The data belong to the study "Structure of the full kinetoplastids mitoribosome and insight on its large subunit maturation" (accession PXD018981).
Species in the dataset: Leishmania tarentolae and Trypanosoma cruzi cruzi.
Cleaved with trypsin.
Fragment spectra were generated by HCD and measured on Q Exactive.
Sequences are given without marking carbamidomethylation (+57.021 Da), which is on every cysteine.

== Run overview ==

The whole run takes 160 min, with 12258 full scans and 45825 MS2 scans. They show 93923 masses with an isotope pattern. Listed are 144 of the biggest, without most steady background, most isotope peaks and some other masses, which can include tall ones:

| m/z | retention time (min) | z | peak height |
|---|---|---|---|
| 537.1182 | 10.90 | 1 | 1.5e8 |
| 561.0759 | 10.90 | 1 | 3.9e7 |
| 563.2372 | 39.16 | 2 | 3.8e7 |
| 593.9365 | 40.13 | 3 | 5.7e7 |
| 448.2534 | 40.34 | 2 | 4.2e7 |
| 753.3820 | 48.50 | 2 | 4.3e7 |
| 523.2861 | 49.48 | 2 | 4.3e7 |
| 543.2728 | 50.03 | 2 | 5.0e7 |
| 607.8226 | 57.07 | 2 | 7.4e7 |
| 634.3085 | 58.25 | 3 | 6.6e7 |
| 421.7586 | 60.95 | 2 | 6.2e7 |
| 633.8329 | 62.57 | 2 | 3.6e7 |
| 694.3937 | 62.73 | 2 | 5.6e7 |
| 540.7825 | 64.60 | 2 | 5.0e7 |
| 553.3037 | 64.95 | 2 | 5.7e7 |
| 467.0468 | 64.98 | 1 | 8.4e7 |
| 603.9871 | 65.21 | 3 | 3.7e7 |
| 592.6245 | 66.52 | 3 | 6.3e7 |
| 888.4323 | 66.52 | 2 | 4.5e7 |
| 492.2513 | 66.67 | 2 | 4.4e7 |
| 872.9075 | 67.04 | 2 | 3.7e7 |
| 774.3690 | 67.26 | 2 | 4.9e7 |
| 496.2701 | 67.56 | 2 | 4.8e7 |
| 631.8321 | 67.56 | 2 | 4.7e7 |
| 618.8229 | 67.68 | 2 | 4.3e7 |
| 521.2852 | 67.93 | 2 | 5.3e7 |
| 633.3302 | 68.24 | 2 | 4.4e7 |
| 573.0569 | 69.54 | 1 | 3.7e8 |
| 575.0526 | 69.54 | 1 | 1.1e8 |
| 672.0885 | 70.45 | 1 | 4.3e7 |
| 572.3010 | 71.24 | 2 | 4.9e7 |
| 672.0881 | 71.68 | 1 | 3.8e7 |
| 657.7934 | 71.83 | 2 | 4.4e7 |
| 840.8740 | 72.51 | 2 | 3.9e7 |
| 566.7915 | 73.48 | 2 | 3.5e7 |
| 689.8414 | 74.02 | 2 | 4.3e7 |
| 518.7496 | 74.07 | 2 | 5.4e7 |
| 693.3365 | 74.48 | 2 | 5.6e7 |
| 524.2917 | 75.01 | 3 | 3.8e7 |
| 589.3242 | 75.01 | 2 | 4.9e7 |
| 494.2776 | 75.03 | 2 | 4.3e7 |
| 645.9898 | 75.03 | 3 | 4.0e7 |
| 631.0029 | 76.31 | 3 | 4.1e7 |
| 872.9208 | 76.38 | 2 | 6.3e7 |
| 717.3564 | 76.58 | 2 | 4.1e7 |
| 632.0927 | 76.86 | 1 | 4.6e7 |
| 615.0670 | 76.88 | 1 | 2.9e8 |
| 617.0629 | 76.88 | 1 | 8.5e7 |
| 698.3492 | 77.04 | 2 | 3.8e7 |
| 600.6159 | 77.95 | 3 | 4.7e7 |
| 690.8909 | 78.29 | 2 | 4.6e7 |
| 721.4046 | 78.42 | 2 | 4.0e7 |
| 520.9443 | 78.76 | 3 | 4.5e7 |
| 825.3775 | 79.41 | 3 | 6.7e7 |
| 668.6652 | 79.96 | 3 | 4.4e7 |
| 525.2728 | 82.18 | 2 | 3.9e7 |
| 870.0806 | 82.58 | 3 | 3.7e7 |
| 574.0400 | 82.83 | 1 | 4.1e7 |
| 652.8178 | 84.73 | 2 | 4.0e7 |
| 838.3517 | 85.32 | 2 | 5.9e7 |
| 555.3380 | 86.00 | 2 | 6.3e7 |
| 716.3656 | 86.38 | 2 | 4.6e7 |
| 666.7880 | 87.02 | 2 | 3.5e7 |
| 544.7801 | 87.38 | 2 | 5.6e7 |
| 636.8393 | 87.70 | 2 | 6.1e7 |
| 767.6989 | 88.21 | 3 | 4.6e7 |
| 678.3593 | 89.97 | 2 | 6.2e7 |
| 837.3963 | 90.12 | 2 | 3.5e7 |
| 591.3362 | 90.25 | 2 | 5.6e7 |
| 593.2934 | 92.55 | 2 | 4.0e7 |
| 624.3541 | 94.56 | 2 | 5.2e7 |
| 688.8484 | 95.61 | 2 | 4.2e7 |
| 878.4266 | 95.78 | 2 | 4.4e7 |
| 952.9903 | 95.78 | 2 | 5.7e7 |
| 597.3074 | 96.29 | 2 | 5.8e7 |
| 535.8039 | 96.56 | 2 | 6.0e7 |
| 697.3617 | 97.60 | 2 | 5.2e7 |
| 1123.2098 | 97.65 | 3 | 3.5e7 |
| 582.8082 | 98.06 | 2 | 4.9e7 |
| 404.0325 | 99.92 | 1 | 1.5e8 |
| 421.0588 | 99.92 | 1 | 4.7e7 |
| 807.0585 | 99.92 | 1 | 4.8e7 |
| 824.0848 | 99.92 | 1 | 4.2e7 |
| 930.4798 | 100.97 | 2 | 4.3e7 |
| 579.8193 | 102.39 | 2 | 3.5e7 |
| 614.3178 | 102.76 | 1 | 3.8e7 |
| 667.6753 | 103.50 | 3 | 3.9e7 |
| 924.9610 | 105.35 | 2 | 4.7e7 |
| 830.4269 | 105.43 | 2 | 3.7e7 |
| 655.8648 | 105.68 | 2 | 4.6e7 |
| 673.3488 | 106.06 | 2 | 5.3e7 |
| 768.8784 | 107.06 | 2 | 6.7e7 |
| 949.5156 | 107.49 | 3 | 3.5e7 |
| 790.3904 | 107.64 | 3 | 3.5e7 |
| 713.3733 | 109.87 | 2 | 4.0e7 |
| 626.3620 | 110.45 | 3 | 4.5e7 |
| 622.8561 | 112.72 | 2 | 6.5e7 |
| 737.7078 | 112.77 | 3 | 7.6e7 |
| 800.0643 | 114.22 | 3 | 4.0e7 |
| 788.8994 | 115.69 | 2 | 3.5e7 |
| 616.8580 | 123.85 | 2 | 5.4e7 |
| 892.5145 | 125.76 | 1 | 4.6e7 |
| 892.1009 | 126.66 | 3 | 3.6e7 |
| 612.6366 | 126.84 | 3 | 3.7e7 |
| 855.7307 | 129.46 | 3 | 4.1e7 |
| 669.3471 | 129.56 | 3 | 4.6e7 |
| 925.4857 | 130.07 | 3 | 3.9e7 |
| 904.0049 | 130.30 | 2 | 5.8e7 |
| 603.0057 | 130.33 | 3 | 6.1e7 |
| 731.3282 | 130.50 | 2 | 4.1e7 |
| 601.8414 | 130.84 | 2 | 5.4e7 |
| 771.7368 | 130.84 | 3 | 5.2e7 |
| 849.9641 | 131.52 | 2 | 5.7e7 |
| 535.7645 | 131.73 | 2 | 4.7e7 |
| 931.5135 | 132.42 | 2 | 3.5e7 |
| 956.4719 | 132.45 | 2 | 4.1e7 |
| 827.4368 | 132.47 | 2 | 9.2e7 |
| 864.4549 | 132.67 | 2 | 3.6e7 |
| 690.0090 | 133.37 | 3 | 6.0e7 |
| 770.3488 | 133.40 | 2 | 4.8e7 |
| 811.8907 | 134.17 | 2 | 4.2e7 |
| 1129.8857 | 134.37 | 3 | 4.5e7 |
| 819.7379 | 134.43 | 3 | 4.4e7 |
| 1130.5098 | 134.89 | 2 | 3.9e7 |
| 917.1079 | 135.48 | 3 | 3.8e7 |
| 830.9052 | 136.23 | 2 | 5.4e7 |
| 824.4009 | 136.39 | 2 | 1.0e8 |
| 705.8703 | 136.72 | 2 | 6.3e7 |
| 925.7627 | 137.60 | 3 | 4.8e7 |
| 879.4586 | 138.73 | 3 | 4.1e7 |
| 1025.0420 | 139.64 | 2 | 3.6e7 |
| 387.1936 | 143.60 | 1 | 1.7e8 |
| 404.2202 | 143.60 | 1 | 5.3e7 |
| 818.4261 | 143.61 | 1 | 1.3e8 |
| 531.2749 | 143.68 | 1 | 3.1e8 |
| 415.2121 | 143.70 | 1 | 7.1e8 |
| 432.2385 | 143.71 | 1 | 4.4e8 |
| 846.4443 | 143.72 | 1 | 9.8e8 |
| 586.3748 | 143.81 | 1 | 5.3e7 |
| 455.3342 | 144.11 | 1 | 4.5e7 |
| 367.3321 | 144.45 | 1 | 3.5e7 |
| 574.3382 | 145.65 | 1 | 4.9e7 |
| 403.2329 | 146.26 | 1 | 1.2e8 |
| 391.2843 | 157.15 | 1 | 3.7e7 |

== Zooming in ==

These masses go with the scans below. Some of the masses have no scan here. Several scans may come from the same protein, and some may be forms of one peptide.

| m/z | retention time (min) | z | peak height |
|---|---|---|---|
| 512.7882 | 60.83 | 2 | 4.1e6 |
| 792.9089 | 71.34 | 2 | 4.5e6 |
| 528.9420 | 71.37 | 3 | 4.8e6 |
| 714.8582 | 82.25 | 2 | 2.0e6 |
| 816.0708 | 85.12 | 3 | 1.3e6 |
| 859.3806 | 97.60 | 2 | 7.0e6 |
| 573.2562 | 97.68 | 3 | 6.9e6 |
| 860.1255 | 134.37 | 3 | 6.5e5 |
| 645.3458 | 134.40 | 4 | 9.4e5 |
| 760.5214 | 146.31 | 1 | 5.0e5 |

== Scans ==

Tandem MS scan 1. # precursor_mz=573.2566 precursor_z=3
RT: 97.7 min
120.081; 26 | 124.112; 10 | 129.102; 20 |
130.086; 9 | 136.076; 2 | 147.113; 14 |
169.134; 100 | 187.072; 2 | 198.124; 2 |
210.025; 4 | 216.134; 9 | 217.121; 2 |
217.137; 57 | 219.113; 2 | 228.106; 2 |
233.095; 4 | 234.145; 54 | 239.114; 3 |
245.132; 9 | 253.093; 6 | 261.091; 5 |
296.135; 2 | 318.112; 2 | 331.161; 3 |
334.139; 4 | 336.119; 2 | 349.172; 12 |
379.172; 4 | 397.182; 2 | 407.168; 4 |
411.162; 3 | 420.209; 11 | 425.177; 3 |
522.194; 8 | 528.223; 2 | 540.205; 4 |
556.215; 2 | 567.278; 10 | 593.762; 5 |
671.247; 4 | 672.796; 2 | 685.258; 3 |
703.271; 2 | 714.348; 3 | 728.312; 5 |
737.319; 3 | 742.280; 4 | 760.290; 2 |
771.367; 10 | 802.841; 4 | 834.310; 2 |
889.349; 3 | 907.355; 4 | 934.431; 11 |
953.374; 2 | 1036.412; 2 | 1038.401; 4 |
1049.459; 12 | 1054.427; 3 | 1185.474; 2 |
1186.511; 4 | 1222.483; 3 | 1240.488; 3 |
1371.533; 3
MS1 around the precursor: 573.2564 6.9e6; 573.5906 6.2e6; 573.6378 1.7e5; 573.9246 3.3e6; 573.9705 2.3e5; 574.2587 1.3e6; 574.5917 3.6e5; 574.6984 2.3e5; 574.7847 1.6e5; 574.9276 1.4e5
Peaks accounted for:
147.113,y1 +K
234.145,y2 +S
349.172,y3 +D
420.209,y4 +A
567.278,y5 +F
714.348,y6 +F
771.367,y7 +G
934.431,y8 +Y
1049.459,y9 +D
1186.511,y10 +H
593.762,y10^2
672.796,y12^2 +GT
737.319,y13^2 +E
802.841,y14^2 +M
245.132,b2 +LM
129.102,y1-H2O
130.086,y1-NH3
216.134,y2-H2O
217.121,y2-NH3
331.161,y3-H2O
728.312,y13-H2O^2
217.137,a2
187.072,EG internal
219.113,FA internal
233.095,ME-CO internal
239.114,TH internal
253.093,HD internal
261.091,ME internal
296.135,GTH internal
318.112,MEG internal
334.139,FAD internal
336.119,DYG internal
411.162,GTHD internal
425.177,EGTH internal
120.081,Imm-F
136.076,Imm-Y
Candidate: LMEGTHDYGFFADSK, probability 99%
From: tRNA pseudouridine synthase A-like protein (LtaPh_1909300, A0A640KFM5)

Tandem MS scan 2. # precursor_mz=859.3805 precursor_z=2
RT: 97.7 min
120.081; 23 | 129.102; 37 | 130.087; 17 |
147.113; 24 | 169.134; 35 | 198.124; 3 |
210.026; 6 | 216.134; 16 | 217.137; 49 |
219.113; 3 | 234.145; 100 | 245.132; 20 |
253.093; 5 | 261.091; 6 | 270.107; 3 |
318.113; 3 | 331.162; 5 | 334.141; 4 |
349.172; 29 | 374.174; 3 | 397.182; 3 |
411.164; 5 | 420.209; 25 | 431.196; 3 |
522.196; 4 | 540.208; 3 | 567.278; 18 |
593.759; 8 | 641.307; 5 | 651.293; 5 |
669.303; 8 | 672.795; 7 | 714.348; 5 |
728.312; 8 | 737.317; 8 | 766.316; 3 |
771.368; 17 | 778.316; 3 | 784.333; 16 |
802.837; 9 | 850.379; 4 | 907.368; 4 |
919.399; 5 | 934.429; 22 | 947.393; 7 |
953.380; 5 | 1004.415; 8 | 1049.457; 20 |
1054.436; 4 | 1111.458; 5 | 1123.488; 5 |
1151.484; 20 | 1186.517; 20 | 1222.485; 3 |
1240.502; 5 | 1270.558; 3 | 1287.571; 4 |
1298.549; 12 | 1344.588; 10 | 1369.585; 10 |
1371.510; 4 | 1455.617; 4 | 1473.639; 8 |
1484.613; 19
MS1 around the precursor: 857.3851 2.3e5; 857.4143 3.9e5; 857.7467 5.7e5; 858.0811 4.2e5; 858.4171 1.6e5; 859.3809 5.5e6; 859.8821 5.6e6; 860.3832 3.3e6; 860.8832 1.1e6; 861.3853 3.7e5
The same neutral mass as scan 1, in a different charge state and at about the same time. Recurring here: that scan's y7, y8, y9, y10, y10^2, y12^2, y13^2 and y14^2.
Peaks accounted for:
147.113,y1 +K
234.145,y2 +S
349.172,y3 +D
420.209,y4 +A
567.278,y5 +F
714.348,y6 +F
771.368,y7 +G
934.429,y8 +Y
1049.457,y9 +D
1186.517,y10 +H
593.759,y10^2
1287.571,y11 +T
1344.588,y12 +G
672.795,y12^2
1473.639,y13 +E
737.317,y13^2
802.837,y14^2 +M
245.132,b2 +LM
374.174,b3 +E
431.196,b4 +G
669.303,b6 +TH
784.333,b7 +D
947.393,b8 +Y
1004.415,b9 +G
1151.484,b10 +F
1298.549,b11 +F
1369.585,b12 +A
1484.613,b13 +D
129.102,y1-H2O
130.087,y1-NH3
216.134,y2-H2O
331.162,y3-H2O
1455.617,y13-H2O
728.312,y13-H2O^2
651.293,b6-H2O
766.316,b7-H2O
217.137,a2
641.307,a6
919.399,a8
1123.488,a10
1270.558,a11
850.379,prec-H2O^2
219.113,FA internal
253.093,HD internal
261.091,ME internal
318.113,MEG internal
334.141,FAD internal
411.164,GTHD internal
120.081,Imm-F
Candidate: LMEGTHDYGFFADSK, probability 99%
From: tRNA pseudouridine synthase A-like protein (LtaPh_1909300, A0A640KFM5)

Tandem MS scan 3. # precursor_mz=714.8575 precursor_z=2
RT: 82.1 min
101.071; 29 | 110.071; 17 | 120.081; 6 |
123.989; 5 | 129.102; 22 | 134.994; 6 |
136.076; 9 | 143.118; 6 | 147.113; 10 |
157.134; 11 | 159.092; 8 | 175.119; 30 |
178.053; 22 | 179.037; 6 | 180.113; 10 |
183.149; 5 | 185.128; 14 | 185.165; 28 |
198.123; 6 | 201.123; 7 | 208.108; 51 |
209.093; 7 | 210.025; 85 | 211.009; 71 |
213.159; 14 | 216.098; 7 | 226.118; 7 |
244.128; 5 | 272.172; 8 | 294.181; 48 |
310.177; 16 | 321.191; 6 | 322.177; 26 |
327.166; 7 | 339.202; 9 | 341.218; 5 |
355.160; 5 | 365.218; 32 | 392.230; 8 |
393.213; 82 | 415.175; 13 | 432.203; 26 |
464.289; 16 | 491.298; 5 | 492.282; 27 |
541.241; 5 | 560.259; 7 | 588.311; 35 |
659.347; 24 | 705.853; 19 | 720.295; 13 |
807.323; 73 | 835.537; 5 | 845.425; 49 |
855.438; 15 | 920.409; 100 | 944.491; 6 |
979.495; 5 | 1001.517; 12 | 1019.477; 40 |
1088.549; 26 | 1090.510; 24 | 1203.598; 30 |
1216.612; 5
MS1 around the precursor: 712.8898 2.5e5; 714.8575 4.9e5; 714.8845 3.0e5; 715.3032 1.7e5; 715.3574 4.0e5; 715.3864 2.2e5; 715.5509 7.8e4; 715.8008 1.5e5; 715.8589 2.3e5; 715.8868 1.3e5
Peaks accounted for:
175.119,y1 +R
432.203,y3 +PC
560.259,y4 +Q
720.295,y5 +C
807.323,y6 +S
920.409,y7 +L
1019.477,y8 +V
1090.510,y9 +A
1203.598,y10 +L
226.118,b2 +QP
339.202,b3 +L
415.175,y3-NH3
208.108,b2-H2O
209.093,b2-NH3
321.191,b3-H2O
322.177,b3-NH3
392.230,b4-H2O
393.213,b4-NH3
491.298,b5-H2O
492.282,b5-NH3
979.495,b9-H2O
101.071,a1
198.123,a2
705.853,prec-H2O^2
157.134,LA-CO internal
185.128,LA internal
201.123,LS internal
Candidate: QPLAVLSCQPCR, probability 99%
From: tRNA pseudouridine synthase A-like protein (LtaPh_1909300, A0A640KFM5)
Probably mixed in: LVQSGVWAPTASGR, charge 2, m/z 714.88; its peaks: b2 213.159, b3 341.218, y6 588.311, y7 659.347, y8 845.425, y9 944.491, y10 1001.517, y11 1088.549, y12 1216.612

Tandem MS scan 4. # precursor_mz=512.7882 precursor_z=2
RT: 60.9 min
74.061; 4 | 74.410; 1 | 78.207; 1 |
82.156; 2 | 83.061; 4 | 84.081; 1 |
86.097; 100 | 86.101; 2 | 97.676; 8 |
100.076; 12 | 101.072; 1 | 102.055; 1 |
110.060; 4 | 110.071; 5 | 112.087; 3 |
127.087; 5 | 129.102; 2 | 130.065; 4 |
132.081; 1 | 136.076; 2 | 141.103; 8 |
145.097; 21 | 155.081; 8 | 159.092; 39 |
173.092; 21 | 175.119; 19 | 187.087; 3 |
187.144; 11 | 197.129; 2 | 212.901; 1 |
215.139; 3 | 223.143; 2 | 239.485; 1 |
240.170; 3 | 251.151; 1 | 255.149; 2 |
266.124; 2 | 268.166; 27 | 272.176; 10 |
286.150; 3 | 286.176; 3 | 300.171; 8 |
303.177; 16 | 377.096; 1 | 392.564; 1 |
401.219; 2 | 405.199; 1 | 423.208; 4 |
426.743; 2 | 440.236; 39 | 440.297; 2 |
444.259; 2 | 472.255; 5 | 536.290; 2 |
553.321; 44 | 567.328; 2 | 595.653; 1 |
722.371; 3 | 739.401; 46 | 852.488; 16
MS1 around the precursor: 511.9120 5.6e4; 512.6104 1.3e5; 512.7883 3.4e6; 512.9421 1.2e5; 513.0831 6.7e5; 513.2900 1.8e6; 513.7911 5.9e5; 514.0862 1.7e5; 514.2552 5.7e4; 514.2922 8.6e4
Peaks accounted for:
175.119,y1 +R
303.177,y2 +Q
440.236,y3 +H
553.321,y4 +L
739.401,y5 +W
852.488,y6 +L
426.743,y6^2
173.092,b2 +AT
286.176,b3 +L
472.255,b4 +W
286.150,y2-NH3
423.208,y3-NH3
536.290,y4-NH3
722.371,y5-NH3
155.081,b2-H2O
268.166,b3-H2O
567.328,b5-H2O
145.097,a2
444.259,a4
187.144,TL-CO internal
197.129,TL-H2O internal
215.139,TL internal
251.151,LH internal
266.124,HQ internal
272.176,LW-CO internal
300.171,LW internal
401.219,TLW internal
74.061,Imm-T
86.097,Imm-L/I
101.072,Imm-Q
110.071,Imm-H
112.087,Imm-R-NH3
159.092,Imm-W
Candidate: ATLWLHQR, probability 99%
From: tRNA pseudouridine synthase A-like protein (LtaPh_1909300, A0A640KFM5)

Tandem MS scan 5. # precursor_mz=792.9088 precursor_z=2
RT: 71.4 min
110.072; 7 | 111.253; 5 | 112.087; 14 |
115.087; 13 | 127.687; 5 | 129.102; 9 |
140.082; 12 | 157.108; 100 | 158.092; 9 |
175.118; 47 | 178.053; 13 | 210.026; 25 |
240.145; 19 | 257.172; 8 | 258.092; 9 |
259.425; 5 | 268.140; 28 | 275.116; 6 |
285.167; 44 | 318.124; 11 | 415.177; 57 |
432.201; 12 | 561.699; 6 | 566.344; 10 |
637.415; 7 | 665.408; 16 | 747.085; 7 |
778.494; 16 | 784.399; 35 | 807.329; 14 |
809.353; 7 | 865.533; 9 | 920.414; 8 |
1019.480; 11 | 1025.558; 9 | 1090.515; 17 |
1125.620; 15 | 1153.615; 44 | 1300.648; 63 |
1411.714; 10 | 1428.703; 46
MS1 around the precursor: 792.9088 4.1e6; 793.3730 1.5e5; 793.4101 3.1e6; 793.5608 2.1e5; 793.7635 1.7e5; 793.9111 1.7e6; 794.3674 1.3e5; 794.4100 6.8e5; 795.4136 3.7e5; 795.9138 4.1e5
Against scan 3, this peptide measures about 156.10 Da heavier. The peaks in common include that scan's y1, y3, y6, y7, y8 and y9.
Peaks accounted for:
175.118,y1 +R
432.201,y3 +PC
807.329,y6 +SCQ
920.414,y7 +L
1019.480,y8 +V
1090.515,y9 +A
1300.648,y11 +PL
1428.703,y12 +Q
285.167,b2 +RQ
566.344,b5 +PLA
665.408,b6 +V
778.494,b7 +L
865.533,b8 +S
1025.558,b9 +C
1153.615,b10 +Q
157.108,y1-H2O
158.092,y1-NH3
318.124,y2-NH3
415.177,y3-NH3
268.140,b2-NH3
257.172,a2
637.415,a6
1125.620,a10
784.399,prec-NH3^2
258.092,PC internal
112.087,Imm-R-NH3
Candidate: RQPLAVLSCQPCR, probability 99%
From: tRNA pseudouridine synthase A-like protein (LtaPh_1909300, A0A640KFM5)

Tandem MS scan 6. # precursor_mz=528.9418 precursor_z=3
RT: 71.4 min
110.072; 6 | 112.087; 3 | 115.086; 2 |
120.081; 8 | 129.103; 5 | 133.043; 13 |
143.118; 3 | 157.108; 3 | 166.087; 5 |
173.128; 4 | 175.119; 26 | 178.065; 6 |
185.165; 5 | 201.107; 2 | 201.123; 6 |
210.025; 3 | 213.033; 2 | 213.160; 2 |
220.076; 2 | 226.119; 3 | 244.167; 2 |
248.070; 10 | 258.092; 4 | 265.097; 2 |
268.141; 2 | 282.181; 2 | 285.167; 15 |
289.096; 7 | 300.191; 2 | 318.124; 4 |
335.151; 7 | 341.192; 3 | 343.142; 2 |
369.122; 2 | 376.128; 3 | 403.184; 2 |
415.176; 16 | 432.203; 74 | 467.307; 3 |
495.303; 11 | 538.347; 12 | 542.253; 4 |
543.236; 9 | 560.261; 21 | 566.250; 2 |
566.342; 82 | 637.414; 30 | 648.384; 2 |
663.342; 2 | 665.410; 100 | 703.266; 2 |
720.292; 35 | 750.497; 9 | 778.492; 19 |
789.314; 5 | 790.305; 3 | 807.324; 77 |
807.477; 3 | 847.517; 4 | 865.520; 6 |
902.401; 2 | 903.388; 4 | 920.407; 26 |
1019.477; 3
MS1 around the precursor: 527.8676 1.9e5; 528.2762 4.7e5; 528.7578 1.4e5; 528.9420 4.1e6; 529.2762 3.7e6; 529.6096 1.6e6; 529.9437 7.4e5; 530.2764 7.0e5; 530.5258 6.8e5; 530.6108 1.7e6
Same neutral mass as scan 5, at another charge and at about the same time. The peaks in common include scan 5's b6, b7, b8, y1, y3, y6, y7 and y8.
Peaks accounted for:
175.119,y1 +R
335.151,y2 +C
432.203,y3 +P
560.261,y4 +Q
720.292,y5 +C
807.324,y6 +S
920.407,y7 +L
1019.477,y8 +V
285.167,b2 +RQ
495.303,b4 +PL
566.342,b5 +A
665.410,b6 +V
778.492,b7 +L
865.520,b8 +S
157.108,y1-H2O
318.124,y2-NH3
415.176,y3-NH3
542.253,y4-H2O
543.236,y4-NH3
703.266,y5-NH3
789.314,y6-H2O
790.305,y6-NH3
902.401,y7-H2O
903.388,y7-NH3
268.141,b2-NH3
648.384,b6-NH3
847.517,b8-H2O
467.307,a4
538.347,a5
637.414,a6
750.497,a7
173.128,LS-CO internal
185.165,VL-CO internal
201.123,LS internal
213.160,VL internal
220.076,SC-CO internal
226.119,QP internal
248.070,SC internal
258.092,PC internal
282.181,PLA internal
289.096,CQ internal
300.191,VLS internal
376.128,SCQ internal
112.087,Imm-R-NH3
133.043,Imm-C(cam)
Candidate: RQPLAVLSCQPCR, probability 99%
From: tRNA pseudouridine synthase A-like protein (LtaPh_1909300, A0A640KFM5)

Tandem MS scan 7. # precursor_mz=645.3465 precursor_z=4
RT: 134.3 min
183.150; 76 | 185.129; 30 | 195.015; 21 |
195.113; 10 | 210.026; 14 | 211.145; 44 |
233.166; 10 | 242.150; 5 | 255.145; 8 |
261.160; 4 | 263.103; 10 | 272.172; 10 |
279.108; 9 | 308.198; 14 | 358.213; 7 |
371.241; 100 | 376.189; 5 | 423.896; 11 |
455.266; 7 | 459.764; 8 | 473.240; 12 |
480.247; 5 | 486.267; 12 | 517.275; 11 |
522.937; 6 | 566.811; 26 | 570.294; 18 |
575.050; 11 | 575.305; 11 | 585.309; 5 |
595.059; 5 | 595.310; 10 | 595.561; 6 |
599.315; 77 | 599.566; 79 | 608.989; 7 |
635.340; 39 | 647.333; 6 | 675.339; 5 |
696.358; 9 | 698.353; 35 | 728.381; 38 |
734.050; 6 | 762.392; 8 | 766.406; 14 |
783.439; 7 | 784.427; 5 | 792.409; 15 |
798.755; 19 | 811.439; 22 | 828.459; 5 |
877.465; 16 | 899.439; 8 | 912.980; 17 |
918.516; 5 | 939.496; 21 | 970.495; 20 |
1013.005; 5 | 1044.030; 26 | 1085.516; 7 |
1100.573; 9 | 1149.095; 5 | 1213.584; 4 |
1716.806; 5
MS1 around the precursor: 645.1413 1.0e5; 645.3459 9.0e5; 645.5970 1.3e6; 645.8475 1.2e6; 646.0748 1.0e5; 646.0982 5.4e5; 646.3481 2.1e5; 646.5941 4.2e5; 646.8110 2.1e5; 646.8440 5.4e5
Peaks accounted for:
272.172,y2 +PR
371.241,y3 +V
486.267,y4 +D
918.516,y7 +RYL
459.764,y7^2
517.275,y8^2 +D
566.811,y9^2 +V
635.340,y10^2 +H
423.896,y10^3
728.381,y11^2 +W
792.409,y12^2 +Q
877.465,y14^2 +GL
585.309,y14^3
912.980,y15^2 +A
608.989,y15^3
970.495,y16^2 +D
647.333,y16^3
1044.030,y17^2 +F
696.358,y17^3
1100.573,y18^2 +L
734.050,y18^3
1149.095,y19^2 +P
766.406,y19^3
575.050,y19^4
798.755,y20^3 +P
599.315,y20^4
185.129,b2 +IA
255.145,y2-NH3
183.150,PL-CO internal
195.113,PP internal
211.145,PL internal
233.166,LF-CO internal
242.150,LQ internal
261.160,LF internal
263.103,FD internal
308.198,PPL internal
358.213,PLF internal
376.189,LFD internal
455.266,PPLF internal
473.240,PLFD internal
570.294,PPLFD internal
575.305,y19^4 M+1
599.566,y20^4 M+1
Candidate: IAPPLFDAGLQWHVDRYLDVPR, probability 99%
From: tRNA pseudouridine synthase A-like protein (LtaPh_1909300, A0A640KFM5)

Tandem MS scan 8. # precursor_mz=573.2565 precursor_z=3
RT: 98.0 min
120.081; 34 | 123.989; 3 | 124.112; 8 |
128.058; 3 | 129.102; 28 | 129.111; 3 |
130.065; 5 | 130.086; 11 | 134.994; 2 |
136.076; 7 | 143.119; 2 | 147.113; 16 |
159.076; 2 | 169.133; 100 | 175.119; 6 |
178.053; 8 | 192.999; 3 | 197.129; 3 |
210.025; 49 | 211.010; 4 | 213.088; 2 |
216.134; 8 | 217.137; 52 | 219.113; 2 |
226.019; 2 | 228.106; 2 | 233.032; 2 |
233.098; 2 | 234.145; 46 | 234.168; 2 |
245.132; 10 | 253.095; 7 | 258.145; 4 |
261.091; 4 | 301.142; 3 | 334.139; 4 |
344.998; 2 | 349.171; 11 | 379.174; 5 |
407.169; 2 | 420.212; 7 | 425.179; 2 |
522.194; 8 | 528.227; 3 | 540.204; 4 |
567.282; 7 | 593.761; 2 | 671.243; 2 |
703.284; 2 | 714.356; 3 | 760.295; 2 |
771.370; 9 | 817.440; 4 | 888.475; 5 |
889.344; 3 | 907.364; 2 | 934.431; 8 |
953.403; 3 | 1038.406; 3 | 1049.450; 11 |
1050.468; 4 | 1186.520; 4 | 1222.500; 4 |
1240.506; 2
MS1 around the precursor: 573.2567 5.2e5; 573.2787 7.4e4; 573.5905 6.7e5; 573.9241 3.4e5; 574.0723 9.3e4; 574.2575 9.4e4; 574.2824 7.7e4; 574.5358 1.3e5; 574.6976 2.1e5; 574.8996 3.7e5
The same precursor as scan 1 and at about the same time. Shared peaks include that scan's y3, y4, y5, y7, y8, y9, y10 and y10^2.
Peaks accounted for:
147.113,y1 +K
234.145,y2 +S
349.171,y3 +D
420.212,y4 +A
567.282,y5 +F
771.370,y7 +GF
934.431,y8 +Y
1049.450,y9 +D
1186.520,y10 +H
593.761,y10^2
245.132,b2 +LM
129.102,y1-H2O
130.086,y1-NH3
216.134,y2-H2O
217.137,a2
159.076,GT internal
219.113,FA internal
253.095,HD internal
261.091,ME internal
334.139,FAD internal
425.179,EGTH internal
120.081,Imm-F
136.076,Imm-Y
Candidate: LMEGTHDYGFFADSK, probability 99%
From: tRNA pseudouridine synthase A-like protein (LtaPh_1909300, A0A640KFM5)

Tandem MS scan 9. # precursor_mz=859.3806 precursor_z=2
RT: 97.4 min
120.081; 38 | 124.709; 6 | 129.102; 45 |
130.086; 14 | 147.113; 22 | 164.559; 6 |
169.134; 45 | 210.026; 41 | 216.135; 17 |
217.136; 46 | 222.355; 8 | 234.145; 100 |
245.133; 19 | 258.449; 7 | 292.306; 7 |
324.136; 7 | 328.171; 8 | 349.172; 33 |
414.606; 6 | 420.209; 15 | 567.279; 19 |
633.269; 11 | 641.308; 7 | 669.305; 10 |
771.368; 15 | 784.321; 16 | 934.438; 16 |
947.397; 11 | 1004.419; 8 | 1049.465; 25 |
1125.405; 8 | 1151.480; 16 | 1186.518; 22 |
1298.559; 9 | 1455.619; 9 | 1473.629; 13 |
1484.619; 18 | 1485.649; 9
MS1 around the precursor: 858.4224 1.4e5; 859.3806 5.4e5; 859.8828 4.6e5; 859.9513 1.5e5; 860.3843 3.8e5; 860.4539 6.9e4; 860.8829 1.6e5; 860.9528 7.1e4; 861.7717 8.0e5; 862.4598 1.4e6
The same precursor as scan 2 and at about the same time. Shared peaks include that scan's y3, y4, y5, y7, y8, y9, y10 and y13.
Peaks accounted for:
147.113,y1 +K
234.145,y2 +S
349.172,y3 +D
420.209,y4 +A
567.279,y5 +F
771.368,y7 +GF
934.438,y8 +Y
1049.465,y9 +D
1186.518,y10 +H
1473.629,y13 +EGT
245.133,b2 +LM
669.305,b6
784.321,b7 +D
947.397,b8 +Y
1004.419,b9 +G
1151.480,b10 +F
1298.559,b11 +F
1484.619,b13 +AD
129.102,y1-H2O
130.086,y1-NH3
216.135,y2-H2O
1455.619,y13-H2O
217.136,a2
641.308,a6
120.081,Imm-F
Candidate: LMEGTHDYGFFADSK, probability 99%
From: tRNA pseudouridine synthase A-like protein (LtaPh_1909300, A0A640KFM5)

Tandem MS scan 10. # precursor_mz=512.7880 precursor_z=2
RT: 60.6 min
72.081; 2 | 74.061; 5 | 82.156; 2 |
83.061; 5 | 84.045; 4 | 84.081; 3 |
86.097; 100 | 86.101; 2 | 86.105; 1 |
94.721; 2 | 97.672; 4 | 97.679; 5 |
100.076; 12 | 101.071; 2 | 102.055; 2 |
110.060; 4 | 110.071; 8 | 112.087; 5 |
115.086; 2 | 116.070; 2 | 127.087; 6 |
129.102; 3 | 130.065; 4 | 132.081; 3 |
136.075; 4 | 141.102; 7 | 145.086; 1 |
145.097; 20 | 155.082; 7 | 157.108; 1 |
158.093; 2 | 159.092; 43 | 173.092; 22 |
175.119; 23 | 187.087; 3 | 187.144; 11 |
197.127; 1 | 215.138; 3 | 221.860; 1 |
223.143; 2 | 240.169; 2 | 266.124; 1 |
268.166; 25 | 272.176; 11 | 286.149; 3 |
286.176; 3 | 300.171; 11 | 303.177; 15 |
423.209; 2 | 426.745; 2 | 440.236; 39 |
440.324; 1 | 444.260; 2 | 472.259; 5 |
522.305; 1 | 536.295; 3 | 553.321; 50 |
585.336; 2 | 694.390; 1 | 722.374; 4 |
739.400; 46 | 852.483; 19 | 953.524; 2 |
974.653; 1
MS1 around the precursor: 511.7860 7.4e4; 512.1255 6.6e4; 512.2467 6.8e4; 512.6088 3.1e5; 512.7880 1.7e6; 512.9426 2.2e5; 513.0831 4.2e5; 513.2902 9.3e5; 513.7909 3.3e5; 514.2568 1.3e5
Same precursor as scan 4 and at about the same time. Recurring here: scan 4's b4, y1, y2, y3, y4, y5, y6 and y6^2.
Peaks accounted for:
175.119,y1 +R
303.177,y2 +Q
440.236,y3 +H
553.321,y4 +L
739.400,y5 +W
852.483,y6 +L
426.745,y6^2
953.524,y7 +T
173.092,b2 +AT
286.176,b3 +L
472.259,b4 +W
585.336,b5 +L
157.108,y1-H2O
158.093,y1-NH3
286.149,y2-NH3
423.209,y3-NH3
536.295,y4-NH3
722.374,y5-NH3
155.082,b2-H2O
268.166,b3-H2O
145.097,a2
444.260,a4
187.144,TL-CO internal
197.127,TL-H2O internal
215.138,TL internal
266.124,HQ internal
272.176,LW-CO internal
300.171,LW internal
74.061,Imm-T
84.045,Imm-Q-NH3
86.097,Imm-L/I
101.071,Imm-Q
110.071,Imm-H
112.087,Imm-R-NH3
159.092,Imm-W
Candidate: ATLWLHQR, probability 99%
From: tRNA pseudouridine synthase A-like protein (LtaPh_1909300, A0A640KFM5)

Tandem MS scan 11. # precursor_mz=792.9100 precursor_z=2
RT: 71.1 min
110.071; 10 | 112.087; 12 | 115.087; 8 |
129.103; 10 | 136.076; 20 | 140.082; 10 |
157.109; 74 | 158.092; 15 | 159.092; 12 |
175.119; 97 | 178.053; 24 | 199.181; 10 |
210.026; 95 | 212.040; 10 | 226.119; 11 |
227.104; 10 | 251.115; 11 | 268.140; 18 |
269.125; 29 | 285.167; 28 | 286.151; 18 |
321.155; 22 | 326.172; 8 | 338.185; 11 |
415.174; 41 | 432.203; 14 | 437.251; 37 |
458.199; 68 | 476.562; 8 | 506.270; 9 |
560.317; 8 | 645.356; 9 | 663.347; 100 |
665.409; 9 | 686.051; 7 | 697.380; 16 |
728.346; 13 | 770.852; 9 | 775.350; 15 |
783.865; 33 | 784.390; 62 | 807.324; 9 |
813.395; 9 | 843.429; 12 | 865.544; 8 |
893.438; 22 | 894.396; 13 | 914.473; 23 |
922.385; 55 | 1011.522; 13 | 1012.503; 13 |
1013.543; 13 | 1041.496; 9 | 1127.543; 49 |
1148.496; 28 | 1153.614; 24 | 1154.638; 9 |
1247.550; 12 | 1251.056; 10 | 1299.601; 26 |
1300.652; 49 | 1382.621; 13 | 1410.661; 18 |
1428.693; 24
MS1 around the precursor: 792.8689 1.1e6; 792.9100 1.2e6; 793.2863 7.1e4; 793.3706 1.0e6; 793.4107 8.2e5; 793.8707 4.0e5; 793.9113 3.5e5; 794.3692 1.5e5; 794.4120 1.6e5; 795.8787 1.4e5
Same neutral mass as scan 6, in a different charge state and at about the same time. The peaks in common include scan 6's b2, b6, y1, y3 and y6.
Peaks accounted for:
175.119,y1 +R
432.203,y3 +PC
807.324,y6 +SCQ
1300.652,y11
285.167,b2 +RQ
665.409,b6
1153.614,b10
157.109,y1-H2O
158.092,y1-NH3
415.174,y3-NH3
268.140,b2-NH3
784.390,prec-NH3^2
112.087,Imm-R-NH3
Candidate: RQPLAVLSCQPCR, probability 99%
From: tRNA pseudouridine synthase A-like protein (LtaPh_1909300, A0A640KFM5)
Probably mixed in: ERGDSFTEPEVYR, charge 2, m/z 792.87; its peaks: b2 286.151, y2 338.185, y3 437.251, b4 458.199, y5 663.347, y7 893.438, b8 922.385, y9 1127.543, b11 1247.550

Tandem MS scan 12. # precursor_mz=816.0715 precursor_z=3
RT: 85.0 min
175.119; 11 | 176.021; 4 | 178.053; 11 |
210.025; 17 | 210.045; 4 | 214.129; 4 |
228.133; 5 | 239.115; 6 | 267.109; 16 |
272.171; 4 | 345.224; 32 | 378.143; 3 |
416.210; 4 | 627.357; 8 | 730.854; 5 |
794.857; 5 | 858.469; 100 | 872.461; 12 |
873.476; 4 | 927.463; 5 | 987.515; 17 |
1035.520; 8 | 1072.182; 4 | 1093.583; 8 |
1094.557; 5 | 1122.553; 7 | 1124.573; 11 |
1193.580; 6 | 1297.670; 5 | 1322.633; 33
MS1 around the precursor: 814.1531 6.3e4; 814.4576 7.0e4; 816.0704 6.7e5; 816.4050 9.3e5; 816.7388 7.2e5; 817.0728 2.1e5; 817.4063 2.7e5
Peaks accounted for:
175.119,y1 +R
345.224,y3 +GL
858.469,y8
987.515,y9 +E
1124.573,y10 +H
214.129,b2 +GR
627.357,b7
872.461,b10 +SSA
1035.520,b11 +Y
1122.553,b12 +S
1193.580,b13 +A
1322.633,b14 +E
1094.557,a12
239.115,EH-CO internal
267.109,EH internal
Candidate: GRAGSVVSSAYSAEHEPLTSDGLR, probability 90%
From: tRNA pseudouridine synthase A-like protein (LtaPh_1909300, A0A640KFM5)

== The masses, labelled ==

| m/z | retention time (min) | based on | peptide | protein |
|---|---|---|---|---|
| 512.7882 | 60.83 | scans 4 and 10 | ATLWLHQR | tRNA pseudouridine synthase A-like protein (A0A640KFM5) |
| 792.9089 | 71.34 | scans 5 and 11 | RQPLAVLSCQPCR | tRNA pseudouridine synthase A-like protein (A0A640KFM5) |
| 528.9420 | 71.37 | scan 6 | RQPLAVLSCQPCR | tRNA pseudouridine synthase A-like protein (A0A640KFM5) |
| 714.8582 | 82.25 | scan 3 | QPLAVLSCQPCR | tRNA pseudouridine synthase A-like protein (A0A640KFM5) |
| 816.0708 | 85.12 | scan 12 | GRAGSVVSSAYSAEHEPLTSDGLR | tRNA pseudouridine synthase A-like protein (A0A640KFM5) |
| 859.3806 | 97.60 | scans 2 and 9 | LMEGTHDYGFFADSK | tRNA pseudouridine synthase A-like protein (A0A640KFM5) |
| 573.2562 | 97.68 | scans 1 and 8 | LMEGTHDYGFFADSK | tRNA pseudouridine synthase A-like protein (A0A640KFM5) |
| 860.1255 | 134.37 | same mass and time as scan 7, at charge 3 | IAPPLFDAGLQWHVDRYLDVPR | tRNA pseudouridine synthase A-like protein (A0A640KFM5) |
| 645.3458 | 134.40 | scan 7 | IAPPLFDAGLQWHVDRYLDVPR | tRNA pseudouridine synthase A-like protein (A0A640KFM5) |
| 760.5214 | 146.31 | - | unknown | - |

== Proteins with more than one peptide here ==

- Scans 1, 2, 3, 4, 5, 6, 7, 8, 9, 10, 11 and 12: 6 peptides of tRNA pseudouridine synthase A-like protein (LtaPh_1909300, A0A640KFM5). These scans cover residues 392-412, 435-456, 463-477 and 493-516 of its 681 residues.